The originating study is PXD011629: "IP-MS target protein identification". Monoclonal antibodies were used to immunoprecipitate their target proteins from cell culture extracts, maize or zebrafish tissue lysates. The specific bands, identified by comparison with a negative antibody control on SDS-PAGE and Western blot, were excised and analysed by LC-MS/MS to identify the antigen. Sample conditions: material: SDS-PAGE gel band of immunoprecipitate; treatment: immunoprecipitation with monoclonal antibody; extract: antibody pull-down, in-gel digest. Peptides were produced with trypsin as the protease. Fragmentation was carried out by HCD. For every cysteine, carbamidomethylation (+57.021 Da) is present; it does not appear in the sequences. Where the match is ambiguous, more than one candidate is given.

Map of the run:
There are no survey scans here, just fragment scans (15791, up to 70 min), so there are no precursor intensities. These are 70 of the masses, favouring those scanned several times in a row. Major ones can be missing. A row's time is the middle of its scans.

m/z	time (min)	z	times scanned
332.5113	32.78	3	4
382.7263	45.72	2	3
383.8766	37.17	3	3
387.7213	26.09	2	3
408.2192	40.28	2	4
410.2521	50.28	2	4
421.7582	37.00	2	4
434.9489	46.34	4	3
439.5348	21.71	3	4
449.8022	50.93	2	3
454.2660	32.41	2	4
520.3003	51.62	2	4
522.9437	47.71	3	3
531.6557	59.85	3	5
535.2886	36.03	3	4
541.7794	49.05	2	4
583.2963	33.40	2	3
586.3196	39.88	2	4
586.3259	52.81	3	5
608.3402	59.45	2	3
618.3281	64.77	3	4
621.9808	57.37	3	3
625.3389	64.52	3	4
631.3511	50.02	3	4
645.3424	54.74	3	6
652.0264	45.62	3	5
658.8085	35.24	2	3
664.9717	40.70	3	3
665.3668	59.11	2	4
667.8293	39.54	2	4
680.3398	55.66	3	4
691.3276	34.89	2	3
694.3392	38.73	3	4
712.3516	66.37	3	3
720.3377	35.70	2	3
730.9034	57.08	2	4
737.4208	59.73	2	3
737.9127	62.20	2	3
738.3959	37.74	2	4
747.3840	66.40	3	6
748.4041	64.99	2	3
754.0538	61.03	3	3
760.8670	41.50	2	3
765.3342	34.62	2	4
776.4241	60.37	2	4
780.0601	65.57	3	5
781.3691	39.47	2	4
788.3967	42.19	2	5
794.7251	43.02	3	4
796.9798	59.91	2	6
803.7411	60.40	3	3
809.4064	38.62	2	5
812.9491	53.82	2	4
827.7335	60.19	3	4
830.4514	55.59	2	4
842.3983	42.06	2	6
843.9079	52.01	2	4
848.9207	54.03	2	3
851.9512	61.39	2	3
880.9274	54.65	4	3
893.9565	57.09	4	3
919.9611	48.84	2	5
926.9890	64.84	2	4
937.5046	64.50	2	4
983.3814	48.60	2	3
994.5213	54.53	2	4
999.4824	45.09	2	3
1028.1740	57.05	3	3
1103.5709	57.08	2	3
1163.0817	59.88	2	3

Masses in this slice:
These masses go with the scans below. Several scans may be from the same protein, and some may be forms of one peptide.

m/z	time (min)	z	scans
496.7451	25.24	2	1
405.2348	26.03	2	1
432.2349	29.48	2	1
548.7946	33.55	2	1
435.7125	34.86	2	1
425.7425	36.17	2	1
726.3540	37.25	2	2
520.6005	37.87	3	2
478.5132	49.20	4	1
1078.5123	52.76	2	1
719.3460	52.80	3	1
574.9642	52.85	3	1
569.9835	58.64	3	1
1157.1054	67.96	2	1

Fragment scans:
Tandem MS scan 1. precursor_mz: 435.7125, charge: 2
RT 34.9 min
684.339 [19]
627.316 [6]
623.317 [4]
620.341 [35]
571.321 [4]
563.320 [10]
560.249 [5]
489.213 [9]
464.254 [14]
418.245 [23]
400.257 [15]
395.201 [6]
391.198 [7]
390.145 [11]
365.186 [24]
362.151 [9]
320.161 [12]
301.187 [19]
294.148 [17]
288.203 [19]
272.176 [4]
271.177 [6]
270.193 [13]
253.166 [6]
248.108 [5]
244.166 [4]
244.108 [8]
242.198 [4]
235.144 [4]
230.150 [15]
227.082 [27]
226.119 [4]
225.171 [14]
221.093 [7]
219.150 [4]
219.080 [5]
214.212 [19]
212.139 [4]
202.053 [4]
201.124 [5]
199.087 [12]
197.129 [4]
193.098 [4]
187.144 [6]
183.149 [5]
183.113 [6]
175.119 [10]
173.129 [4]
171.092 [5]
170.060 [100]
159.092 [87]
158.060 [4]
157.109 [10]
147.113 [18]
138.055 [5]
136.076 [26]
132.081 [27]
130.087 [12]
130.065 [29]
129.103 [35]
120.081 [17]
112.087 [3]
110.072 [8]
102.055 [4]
ID: WGYVAM[Oxidation]K
Posterior probability: 99%
Competing matches: none close
Source protein: Sterol O-acyltransferase 1 (SOAT1, P35610, Homo sapiens)
Fragment annotation: 159.092 (imm W), 620.341 (y_6-CH4SO), 129.103 (y_1-H2O), 136.076 (imm Y), 365.186 (y_3), 301.187 (y_3-CH4SO), 684.339 (y_6), 147.113 (y_1), 294.148 (y_2), 230.150 (y_2-CH4SO), 400.257 (y_4-CH4SO), 464.254 (y_4), 130.087 (y_1-NH3), 320.161 (int(GYV)), 563.320 (y_5-CH4SO), 244.108 (b_2), 391.198 (int(GYVA)), 627.316 (y_5)

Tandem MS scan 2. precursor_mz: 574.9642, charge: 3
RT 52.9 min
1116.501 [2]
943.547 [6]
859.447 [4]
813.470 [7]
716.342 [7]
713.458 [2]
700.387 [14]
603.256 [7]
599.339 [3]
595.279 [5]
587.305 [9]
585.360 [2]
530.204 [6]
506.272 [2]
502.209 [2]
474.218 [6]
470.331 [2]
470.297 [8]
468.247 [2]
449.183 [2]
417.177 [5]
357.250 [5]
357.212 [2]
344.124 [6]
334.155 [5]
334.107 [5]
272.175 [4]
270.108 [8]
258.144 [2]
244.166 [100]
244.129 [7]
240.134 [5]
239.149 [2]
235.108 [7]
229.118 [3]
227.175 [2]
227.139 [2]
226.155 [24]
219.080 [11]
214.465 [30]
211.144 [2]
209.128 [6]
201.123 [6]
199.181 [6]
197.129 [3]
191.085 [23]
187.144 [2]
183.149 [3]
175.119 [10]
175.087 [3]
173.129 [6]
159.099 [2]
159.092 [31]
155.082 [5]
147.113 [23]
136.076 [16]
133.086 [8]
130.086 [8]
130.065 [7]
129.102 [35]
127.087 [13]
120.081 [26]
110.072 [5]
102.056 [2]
ID: M[Oxidation]ADFWLTEKDLIPK
Posterior probability: 99%
Competing matches: none close
Source protein: Large ribosomal subunit protein bL17m (MRPL17, Q9NRX2, Homo sapiens)
Fragment annotation: 244.166 (y_2), 129.102 (y_1-H2O), 159.092 (imm W), 120.081 (imm F), 226.155 (y_2-H2O), 191.085 (a_2), 147.113 (y_1), 219.080 (b_2), 130.086 (y_1-NH3), 270.108 (b_3-CH4SO), 470.297 (int(KDLI)), 244.129 (int(KD)), 716.342 (b_6-CH4SO), 603.256 (b_5-CH4SO), 943.547 (y_8), 201.123 (int(DL-CO)), 199.181 (int(LI-CO)), 474.218 (int(TEKD)), 417.177 (b_4-CH4SO), 334.107 (b_3), 240.134 (int(EK-H2O)), 155.082 (b_2-CH4SO), 334.155 (int(FW)), 357.250 (y_3), 183.149 (int(IP-CO)), 229.118 (int(DL)), 258.144 (int(EK)), 357.212 (int(KDL)), 102.056 (imm E), 449.183 (int(DFW)), 470.331 (y_4), 227.175 (int(LI)), 585.360 (y_5), 713.458 (y_6), 211.144 (int(IP)), 227.139 (y_2-NH3)

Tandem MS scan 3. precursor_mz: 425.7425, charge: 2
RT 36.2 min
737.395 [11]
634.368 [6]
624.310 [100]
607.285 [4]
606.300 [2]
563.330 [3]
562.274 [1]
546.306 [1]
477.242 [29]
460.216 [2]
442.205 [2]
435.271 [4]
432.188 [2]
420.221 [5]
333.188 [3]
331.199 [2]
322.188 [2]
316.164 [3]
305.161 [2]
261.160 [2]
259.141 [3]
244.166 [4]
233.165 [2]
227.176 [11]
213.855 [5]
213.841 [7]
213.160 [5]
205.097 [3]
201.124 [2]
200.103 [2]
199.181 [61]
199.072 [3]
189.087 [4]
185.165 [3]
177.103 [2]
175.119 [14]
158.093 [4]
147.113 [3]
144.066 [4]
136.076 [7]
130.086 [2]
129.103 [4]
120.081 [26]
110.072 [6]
ID: IIFGSGTR
Posterior probability: 99%
Competing matches: none close
Source protein: T cell receptor alpha joining 3 (TRAJ3, A0A075B6Y3, Homo sapiens)
Fragment annotation: 624.310 (y_6), 199.181 (a_2), 477.242 (y_5), 120.081 (imm F), 175.119 (y_1), 737.395 (y_7), 227.176 (b_2), 420.221 (y_4), 158.093 (y_1-NH3), 607.285 (y_6-NH3), 205.097 (int(FG)), 316.164 (y_3-NH3), 259.141 (y_2-NH3), 333.188 (y_3), 460.216 (y_5-NH3), 233.165 (int(IF-CO)), 606.300 (y_6-H2O), 177.103 (int(FG-CO)), 261.160 (int(IF))

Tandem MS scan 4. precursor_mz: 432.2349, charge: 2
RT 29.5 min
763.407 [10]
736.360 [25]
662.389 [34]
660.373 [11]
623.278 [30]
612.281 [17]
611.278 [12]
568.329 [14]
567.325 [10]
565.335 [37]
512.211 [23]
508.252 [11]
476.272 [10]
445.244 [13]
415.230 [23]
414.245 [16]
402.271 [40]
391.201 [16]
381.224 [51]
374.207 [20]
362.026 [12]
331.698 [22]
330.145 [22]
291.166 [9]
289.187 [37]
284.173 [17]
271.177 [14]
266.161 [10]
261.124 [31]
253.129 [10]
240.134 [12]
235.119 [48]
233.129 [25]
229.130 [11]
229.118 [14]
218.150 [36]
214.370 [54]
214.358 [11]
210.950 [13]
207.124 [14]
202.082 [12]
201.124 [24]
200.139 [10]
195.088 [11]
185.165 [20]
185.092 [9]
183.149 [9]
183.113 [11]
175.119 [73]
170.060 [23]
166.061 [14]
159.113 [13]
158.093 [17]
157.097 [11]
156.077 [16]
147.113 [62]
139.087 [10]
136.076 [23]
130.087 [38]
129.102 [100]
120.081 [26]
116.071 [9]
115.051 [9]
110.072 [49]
ID: GGSPYIAAK
Posterior probability: 98%
Competing matches: none close
Source protein: Mitochondrial import inner membrane translocase subunit TIM14 (DNAJC19, Q96DA6, Homo sapiens)
Fragment annotation: 129.102 (y_1-H2O), 147.113 (y_1), 402.271 (y_4), 130.087 (y_1-NH3), 565.335 (y_5), 289.187 (y_3), 218.150 (y_2), 662.389 (y_6), 201.124 (y_2-NH3), 136.076 (imm Y), 331.698 (y_6++), 374.207 (int(PYI)), 271.177 (y_3-H2O), 445.244 (int(PYIA)), 202.082 (b_3), 200.139 (y_2-H2O), 115.051 (b_2)
Looks chimeric with: TSHGEVISVPHK (3+, m/z 430.90): 284.173 (y_2), 381.224 (y_3), 512.211 (b_5), 567.325 (y_5), 611.278 (b_6)

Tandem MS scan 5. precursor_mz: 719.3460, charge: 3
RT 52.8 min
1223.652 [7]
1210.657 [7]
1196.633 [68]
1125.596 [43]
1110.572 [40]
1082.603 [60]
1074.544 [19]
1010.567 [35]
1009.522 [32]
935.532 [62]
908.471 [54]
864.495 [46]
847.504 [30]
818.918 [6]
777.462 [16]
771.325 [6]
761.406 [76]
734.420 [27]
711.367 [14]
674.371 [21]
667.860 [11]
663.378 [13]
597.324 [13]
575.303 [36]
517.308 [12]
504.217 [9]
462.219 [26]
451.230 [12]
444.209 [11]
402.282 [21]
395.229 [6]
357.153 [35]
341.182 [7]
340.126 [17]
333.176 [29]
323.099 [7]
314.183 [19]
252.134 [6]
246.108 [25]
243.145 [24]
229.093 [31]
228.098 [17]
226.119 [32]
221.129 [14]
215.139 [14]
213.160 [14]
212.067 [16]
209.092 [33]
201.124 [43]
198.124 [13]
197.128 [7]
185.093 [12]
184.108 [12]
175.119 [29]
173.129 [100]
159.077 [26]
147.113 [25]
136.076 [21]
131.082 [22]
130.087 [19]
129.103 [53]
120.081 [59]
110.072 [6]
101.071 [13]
ID: SASLDNGGCALTTFSVLEGEK
Posterior probability: 99%
Competing matches: none close
Source protein: Sterol O-acyltransferase 1 (SOAT1, P35610, Homo sapiens)
Fragment annotation: 761.406 (y_7), 120.081 (imm F), 908.471 (y_8), 129.103 (y_1-H2O), 1110.572 (y_10), 575.303 (y_5), 1009.522 (y_9), 229.093 (int(NGG)), 333.176 (y_3), 159.077 (b_2), 462.219 (y_4), 246.108 (b_3), 147.113 (y_1), 131.082 (a_2), 674.371 (y_6), 130.087 (y_1-NH3), 228.098 (b_3-H2O), 444.209 (y_4-H2O), 341.182 (b_4-H2O), 1223.652 (y_11)

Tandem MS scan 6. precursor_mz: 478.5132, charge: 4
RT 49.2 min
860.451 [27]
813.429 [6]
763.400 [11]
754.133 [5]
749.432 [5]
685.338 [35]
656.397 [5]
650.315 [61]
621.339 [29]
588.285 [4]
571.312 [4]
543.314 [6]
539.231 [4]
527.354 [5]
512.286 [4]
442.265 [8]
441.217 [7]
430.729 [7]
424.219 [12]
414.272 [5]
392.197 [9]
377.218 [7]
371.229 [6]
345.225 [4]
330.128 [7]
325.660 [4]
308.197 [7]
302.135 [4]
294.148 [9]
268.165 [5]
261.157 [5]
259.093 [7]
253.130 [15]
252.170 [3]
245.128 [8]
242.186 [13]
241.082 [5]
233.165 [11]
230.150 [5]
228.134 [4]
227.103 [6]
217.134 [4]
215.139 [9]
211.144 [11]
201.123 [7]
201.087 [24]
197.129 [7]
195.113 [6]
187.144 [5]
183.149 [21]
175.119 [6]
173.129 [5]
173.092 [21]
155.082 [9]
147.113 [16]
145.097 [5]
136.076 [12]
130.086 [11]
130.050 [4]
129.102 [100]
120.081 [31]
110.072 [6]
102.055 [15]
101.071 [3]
ID: IKLTAEAEELKPFFM[Oxidation]K
Posterior probability: 99%
Competing matches: none close
Source protein: Sterol O-acyltransferase 1 (SOAT1, P35610, Homo sapiens)
Fragment annotation: 129.102 (y_1-H2O), 685.338 (y_5), 120.081 (imm F), 621.339 (y_5-CH4SO), 147.113 (y_1), 102.055 (imm E), 242.186 (b_2), 130.086 (y_1-NH3), 294.148 (y_2), 441.217 (y_3), 377.218 (y_3-CH4SO), 813.429 (y_6), 230.150 (y_2-CH4SO), 749.432 (y_6-CH4SO), 527.354 (b_5), 656.397 (b_6), 588.285 (y_4)

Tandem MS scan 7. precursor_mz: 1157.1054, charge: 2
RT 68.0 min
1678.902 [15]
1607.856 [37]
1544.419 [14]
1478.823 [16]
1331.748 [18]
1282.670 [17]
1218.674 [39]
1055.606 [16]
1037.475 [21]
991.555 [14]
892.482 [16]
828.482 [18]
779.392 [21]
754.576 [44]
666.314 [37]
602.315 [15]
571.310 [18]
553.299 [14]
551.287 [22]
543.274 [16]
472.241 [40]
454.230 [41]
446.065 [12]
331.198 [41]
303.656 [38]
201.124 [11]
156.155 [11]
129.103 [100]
ID: EVKDVAEFLYQVLIDSM[Oxidation]GLK
Posterior probability: 90%
Competing matches: none close
Source protein: Signal recognition particle receptor subunit beta (SRPRB, Q9Y5M8, Homo sapiens)
Fragment annotation: 129.103 (y_1-H2O), 454.230 (b_4-H2O), 472.241 (b_4), 1218.674 (y_11-CH4SO), 666.314 (y_6), 551.287 (y_5), 779.392 (y_7), 828.482 (y_8-CH4SO), 571.310 (b_5), 1282.670 (y_11), 892.482 (y_8), 1478.823 (y_13-CH4SO), 1055.606 (y_10-CH4SO), 602.315 (y_6-CH4SO), 1678.902 (y_15-CH4SO), 991.555 (y_9), 553.299 (b_5-H2O), 201.124 (a_2)

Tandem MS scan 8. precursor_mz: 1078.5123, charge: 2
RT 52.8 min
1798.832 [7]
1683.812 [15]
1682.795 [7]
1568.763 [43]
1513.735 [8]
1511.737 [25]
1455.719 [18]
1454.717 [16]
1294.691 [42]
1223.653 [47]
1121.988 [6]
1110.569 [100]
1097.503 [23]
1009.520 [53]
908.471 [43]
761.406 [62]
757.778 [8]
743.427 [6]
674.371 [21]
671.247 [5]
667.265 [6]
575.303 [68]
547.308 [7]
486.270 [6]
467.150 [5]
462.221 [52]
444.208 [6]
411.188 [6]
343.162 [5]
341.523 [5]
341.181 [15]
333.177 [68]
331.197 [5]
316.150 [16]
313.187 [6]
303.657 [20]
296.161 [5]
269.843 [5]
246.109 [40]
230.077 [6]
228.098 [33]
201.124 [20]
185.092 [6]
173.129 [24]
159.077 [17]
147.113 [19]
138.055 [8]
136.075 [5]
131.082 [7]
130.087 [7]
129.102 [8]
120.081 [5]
The same neutral mass as scan 5, at another charge and at about the same time. Shared peaks include that scan's y_4, y_5, y_6, y_7, y_8, y_9, y_10 and y_11.
ID: SASLDNGGCALTTFSVLEGEK
Posterior probability: 99%
Competing matches: none close
Source protein: Sterol O-acyltransferase 1 (SOAT1, P35610, Homo sapiens)
Fragment annotation: 1110.569 (y_10), 575.303 (y_5), 333.177 (y_3), 761.406 (y_7), 1009.520 (y_9), 462.221 (y_4), 1223.653 (y_11), 1568.763 (y_15), 908.471 (y_8), 1294.691 (y_12), 246.109 (b_3), 228.098 (b_3-H2O), 1511.737 (y_14), 173.129 (int(SL-CO)), 674.371 (y_6), 201.124 (int(SL)), 147.113 (y_1), 1455.719 (y_13 M+1), 159.077 (b_2), 1454.717 (y_13), 316.150 (y_3-NH3), 341.181 (b_4-H2O), 129.102 (y_1-H2O), 130.087 (y_1-NH3), 1682.795 (y_16), 131.082 (a_2), 444.208 (y_4-H2O), 230.077 (int(DN)), 343.162 (int(LDN)), 120.081 (imm F)

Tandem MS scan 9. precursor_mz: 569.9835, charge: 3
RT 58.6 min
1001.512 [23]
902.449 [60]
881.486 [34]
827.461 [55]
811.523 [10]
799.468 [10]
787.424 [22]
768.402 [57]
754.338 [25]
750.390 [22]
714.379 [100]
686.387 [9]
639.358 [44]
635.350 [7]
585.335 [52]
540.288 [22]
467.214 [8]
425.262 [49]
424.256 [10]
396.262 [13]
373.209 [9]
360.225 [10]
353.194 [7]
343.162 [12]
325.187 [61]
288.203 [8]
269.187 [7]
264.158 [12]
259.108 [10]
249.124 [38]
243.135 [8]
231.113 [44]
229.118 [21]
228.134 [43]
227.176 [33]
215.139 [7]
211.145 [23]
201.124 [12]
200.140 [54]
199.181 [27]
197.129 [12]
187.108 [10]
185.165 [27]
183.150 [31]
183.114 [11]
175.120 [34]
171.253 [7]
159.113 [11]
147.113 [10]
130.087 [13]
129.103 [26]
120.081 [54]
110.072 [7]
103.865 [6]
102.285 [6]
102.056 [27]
ID: RSLLDELLEVDHIR
Posterior probability: 99%
Competing matches: none close
Source protein: Sterol O-acyltransferase 1 (SOAT1, P35610, Homo sapiens)
Fragment annotation: 714.379 (b_6), 768.402 (y_6), 827.461 (b_7), 585.335 (b_5), 425.262 (y_3), 639.358 (y_5), 175.120 (y_1), 881.486 (y_7), 102.056 (imm E), 540.288 (y_4), 750.390 (y_6-H2O), 799.468 (a_7), 686.387 (a_6), 288.203 (y_2), 110.072 (imm H)

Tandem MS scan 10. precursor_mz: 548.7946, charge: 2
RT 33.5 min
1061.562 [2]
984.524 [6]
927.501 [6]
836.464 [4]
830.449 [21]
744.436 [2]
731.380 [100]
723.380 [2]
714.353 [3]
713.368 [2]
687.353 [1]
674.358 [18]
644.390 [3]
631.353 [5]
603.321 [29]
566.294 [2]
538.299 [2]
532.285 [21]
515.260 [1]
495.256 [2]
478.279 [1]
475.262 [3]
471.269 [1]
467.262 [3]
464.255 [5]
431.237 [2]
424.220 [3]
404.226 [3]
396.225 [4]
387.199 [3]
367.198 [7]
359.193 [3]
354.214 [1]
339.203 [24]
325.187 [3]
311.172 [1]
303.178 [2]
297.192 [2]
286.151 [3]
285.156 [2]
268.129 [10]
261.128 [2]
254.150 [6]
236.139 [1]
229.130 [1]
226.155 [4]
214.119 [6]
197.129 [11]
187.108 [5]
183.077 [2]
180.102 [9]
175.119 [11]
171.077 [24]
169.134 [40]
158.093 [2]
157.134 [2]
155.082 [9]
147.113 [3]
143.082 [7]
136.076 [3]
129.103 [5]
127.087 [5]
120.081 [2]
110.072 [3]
ID: IM[Oxidation]LLNHPDK
Posterior probability: 90%
Competing matches: none close
Source protein: Mitochondrial import inner membrane translocase subunit TIM14 (DNAJC19, Q96DA6, Homo sapiens)
Fragment annotation: 197.129 (b_2-CH4SO), 129.103 (y_1-H2O), 836.464 (y_7), 359.193 (y_3), 110.072 (imm H), 147.113 (y_1), 723.380 (y_6), 261.128 (b_2)

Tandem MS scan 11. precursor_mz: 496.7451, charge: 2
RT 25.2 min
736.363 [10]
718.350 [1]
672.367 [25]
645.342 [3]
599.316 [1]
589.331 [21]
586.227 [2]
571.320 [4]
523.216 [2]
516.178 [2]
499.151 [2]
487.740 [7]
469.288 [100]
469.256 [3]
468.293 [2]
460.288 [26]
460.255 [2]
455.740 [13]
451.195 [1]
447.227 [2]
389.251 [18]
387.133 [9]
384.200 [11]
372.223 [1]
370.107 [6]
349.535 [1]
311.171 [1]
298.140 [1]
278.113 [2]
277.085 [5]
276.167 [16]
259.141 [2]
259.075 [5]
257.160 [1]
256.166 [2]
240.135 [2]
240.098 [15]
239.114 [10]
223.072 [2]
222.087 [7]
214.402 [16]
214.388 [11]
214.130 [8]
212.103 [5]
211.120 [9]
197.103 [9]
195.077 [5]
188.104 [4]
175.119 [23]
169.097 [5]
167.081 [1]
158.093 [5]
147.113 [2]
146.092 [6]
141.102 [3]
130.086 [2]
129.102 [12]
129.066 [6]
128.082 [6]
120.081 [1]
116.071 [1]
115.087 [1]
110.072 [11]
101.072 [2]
ID: QQM[Oxidation]EALTR
Posterior probability: 99%
Competing matches: none close
Source protein: C-type lectin domain family 11 member A (CLEC11A, Q9Y240, Homo sapiens)
Fragment annotation: 460.288 (y_4), 672.367 (y_6-CH4SO), 175.119 (y_1), 589.331 (y_5), 389.251 (y_3), 276.167 (y_2), 240.098 (b_2-NH3), 239.114 (b_2-H2O), 736.363 (y_6), 387.133 (b_3-NH3), 487.740 (precursor-H2O++), 158.093 (y_1-NH3), 571.320 (y_5-H2O), 101.072 (a_1), 516.178 (b_4-NH3), 259.141 (y_2-NH3), 586.227 (b_5-H2O), 718.350 (y_6-H2O), 372.223 (y_3-NH3)

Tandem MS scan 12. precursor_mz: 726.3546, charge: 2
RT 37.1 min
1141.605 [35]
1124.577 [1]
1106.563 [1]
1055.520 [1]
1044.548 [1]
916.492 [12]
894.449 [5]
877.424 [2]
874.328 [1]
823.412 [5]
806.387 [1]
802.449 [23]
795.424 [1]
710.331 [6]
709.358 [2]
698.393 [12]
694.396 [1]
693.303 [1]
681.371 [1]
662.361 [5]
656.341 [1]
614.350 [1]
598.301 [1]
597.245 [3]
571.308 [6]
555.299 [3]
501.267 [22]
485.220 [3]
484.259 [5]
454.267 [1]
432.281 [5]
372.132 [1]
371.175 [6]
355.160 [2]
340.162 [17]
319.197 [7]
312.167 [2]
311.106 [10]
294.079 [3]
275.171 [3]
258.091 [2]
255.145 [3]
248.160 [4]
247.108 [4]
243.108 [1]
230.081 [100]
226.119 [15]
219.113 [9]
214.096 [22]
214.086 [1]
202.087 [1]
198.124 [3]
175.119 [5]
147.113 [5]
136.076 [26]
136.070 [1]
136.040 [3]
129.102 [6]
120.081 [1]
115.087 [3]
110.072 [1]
ID: YM[Oxidation]PQNPCIIATK
Posterior probability: 99%
Competing matches: none close
Source protein: Histone-binding protein RBBP4 (RBBP4, Q09028, Homo sapiens) (or a close relative)
Fragment annotation: 1141.605 (y_10), 136.076 (imm Y), 802.449 (y_7), 340.162 (int(PQN)), 916.492 (y_8), 311.106 (b_2), 319.197 (y_3), 371.175 (int(PCI)), 710.331 (int(PQNPCI)), 571.308 (y_10++), 129.102 (y_1-H2O), 432.281 (y_4), 147.113 (y_1), 484.259 (int(PCII)), 247.108 (b_2-CH4SO), 248.160 (y_2), 597.245 (int(PQNPC)), 555.299 (int(PCIIA)), 485.220 (int(NPCI)), 1044.548 (y_9), 372.132 (int(NPC)), 656.341 (int(PCIIAT)), 1124.577 (y_10-NH3)

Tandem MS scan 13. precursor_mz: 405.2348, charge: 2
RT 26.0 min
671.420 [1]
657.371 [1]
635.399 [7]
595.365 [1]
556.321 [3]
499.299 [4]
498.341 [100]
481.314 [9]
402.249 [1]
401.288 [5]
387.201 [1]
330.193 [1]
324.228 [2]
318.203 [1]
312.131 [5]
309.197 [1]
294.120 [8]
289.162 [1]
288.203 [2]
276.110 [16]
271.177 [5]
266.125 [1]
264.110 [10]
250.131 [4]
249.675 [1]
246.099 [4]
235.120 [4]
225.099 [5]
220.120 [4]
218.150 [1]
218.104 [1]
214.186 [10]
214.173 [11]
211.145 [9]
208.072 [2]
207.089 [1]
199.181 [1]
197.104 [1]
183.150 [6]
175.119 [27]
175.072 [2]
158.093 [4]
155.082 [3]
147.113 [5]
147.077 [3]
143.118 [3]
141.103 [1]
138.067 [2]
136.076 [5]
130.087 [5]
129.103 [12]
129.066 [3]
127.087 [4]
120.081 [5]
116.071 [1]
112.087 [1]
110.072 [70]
ID: SSHPLIR
Posterior probability: 99%
Competing matches: none close
Source protein: Sterol O-acyltransferase 1 (SOAT1, P35610, Homo sapiens) (or a close relative)
Fragment annotation: 498.341 (y_4), 110.072 (imm H), 175.119 (y_1), 211.145 (int(PL)), 481.314 (y_4-NH3), 294.120 (b_3-H2O), 635.399 (y_5), 183.150 (int(PL-CO)), 312.131 (b_3), 271.177 (y_2-NH3), 225.099 (int(SH)), 401.288 (y_3), 158.093 (y_1-NH3), 235.120 (int(HP)), 147.077 (a_2), 288.203 (y_2), 175.072 (b_2), 324.228 (int(PLI)), 249.675 (y_4++), 112.087 (imm R-NH3), 207.089 (int(SH-H2O)), 197.104 (int(SH-CO)), 318.203 (y_5++)

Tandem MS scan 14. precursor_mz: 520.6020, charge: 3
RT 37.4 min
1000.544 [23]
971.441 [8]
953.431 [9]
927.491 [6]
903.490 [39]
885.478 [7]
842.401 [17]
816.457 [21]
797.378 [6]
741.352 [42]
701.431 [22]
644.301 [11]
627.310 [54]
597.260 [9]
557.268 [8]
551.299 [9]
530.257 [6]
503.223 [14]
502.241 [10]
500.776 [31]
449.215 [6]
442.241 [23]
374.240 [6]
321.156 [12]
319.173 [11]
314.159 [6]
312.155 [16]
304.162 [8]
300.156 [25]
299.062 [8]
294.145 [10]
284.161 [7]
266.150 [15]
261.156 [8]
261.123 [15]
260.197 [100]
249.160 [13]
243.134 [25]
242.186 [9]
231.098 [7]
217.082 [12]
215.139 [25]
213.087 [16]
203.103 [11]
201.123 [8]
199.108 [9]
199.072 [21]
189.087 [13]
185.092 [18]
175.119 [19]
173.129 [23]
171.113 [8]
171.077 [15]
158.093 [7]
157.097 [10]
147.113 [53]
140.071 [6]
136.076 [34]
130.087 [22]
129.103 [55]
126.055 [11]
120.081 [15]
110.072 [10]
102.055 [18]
ID: ESLETPSN[Deamidated]GRIDIK
Posterior probability: 99%
Competing matches: none close
Source protein: Sterol O-acyltransferase 1 (SOAT1, P35610, Homo sapiens)
Fragment annotation: 260.197 (y_2), 129.103 (y_1-H2O), 147.113 (y_1), 903.490 (y_8), 500.776 (y_9++), 1000.544 (y_9), 442.241 (int(N[Deamidated]GRI)), 130.087 (y_1-NH3), 701.431 (y_6), 199.072 (b_2-H2O), 816.457 (y_7), 102.055 (a_1), 312.155 (b_3-H2O), 189.087 (a_2), 217.082 (b_2), 242.186 (y_2-H2O), 551.299 (y_10++), 885.478 (y_8-H2O)

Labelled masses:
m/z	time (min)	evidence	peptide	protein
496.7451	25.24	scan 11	QQM[Oxidation]EALTR	CLEC11A
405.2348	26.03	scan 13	SSHPLIR	SOAT1 (or a close relative)
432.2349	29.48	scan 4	GGSPYIAAK	DNAJC19
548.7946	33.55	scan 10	IM[Oxidation]LLNHPDK	DNAJC19
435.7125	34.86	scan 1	WGYVAM[Oxidation]K	SOAT1
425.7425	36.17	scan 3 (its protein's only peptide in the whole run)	IIFGSGTR	TRAJ3 (rests on one peptide)
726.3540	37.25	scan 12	YM[Oxidation]PQNPCIIATK	RBBP4 (or a close relative)
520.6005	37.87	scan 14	ESLETPSN[Deamidated]GRIDIK	SOAT1
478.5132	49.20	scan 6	IKLTAEAEELKPFFM[Oxidation]K	SOAT1
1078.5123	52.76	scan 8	SASLDNGGCALTTFSVLEGEK	SOAT1
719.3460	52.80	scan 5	SASLDNGGCALTTFSVLEGEK	SOAT1
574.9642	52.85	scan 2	M[Oxidation]ADFWLTEKDLIPK	MRPL17
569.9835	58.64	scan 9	RSLLDELLEVDHIR	SOAT1
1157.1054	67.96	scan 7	EVKDVAEFLYQVLIDSM[Oxidation]GLK	SRPRB

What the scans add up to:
- Scans 1, 5, 6, 8, 9, 13 and 14: 6 peptides of Sterol O-acyltransferase 1 (SOAT1, P35610, Homo sapiens). These scans cover residues 32-45, 52-67, 84-104, 126-139, 213-219 and 320-326 of its 550 residues. 1 of the peptides could also come from a close relative.
- Scans 4 and 10: 2 peptides of Mitochondrial import inner membrane translocase subunit TIM14 (DNAJC19, Q96DA6, Homo sapiens). These scans cover residues 85-102 of its 116 residues.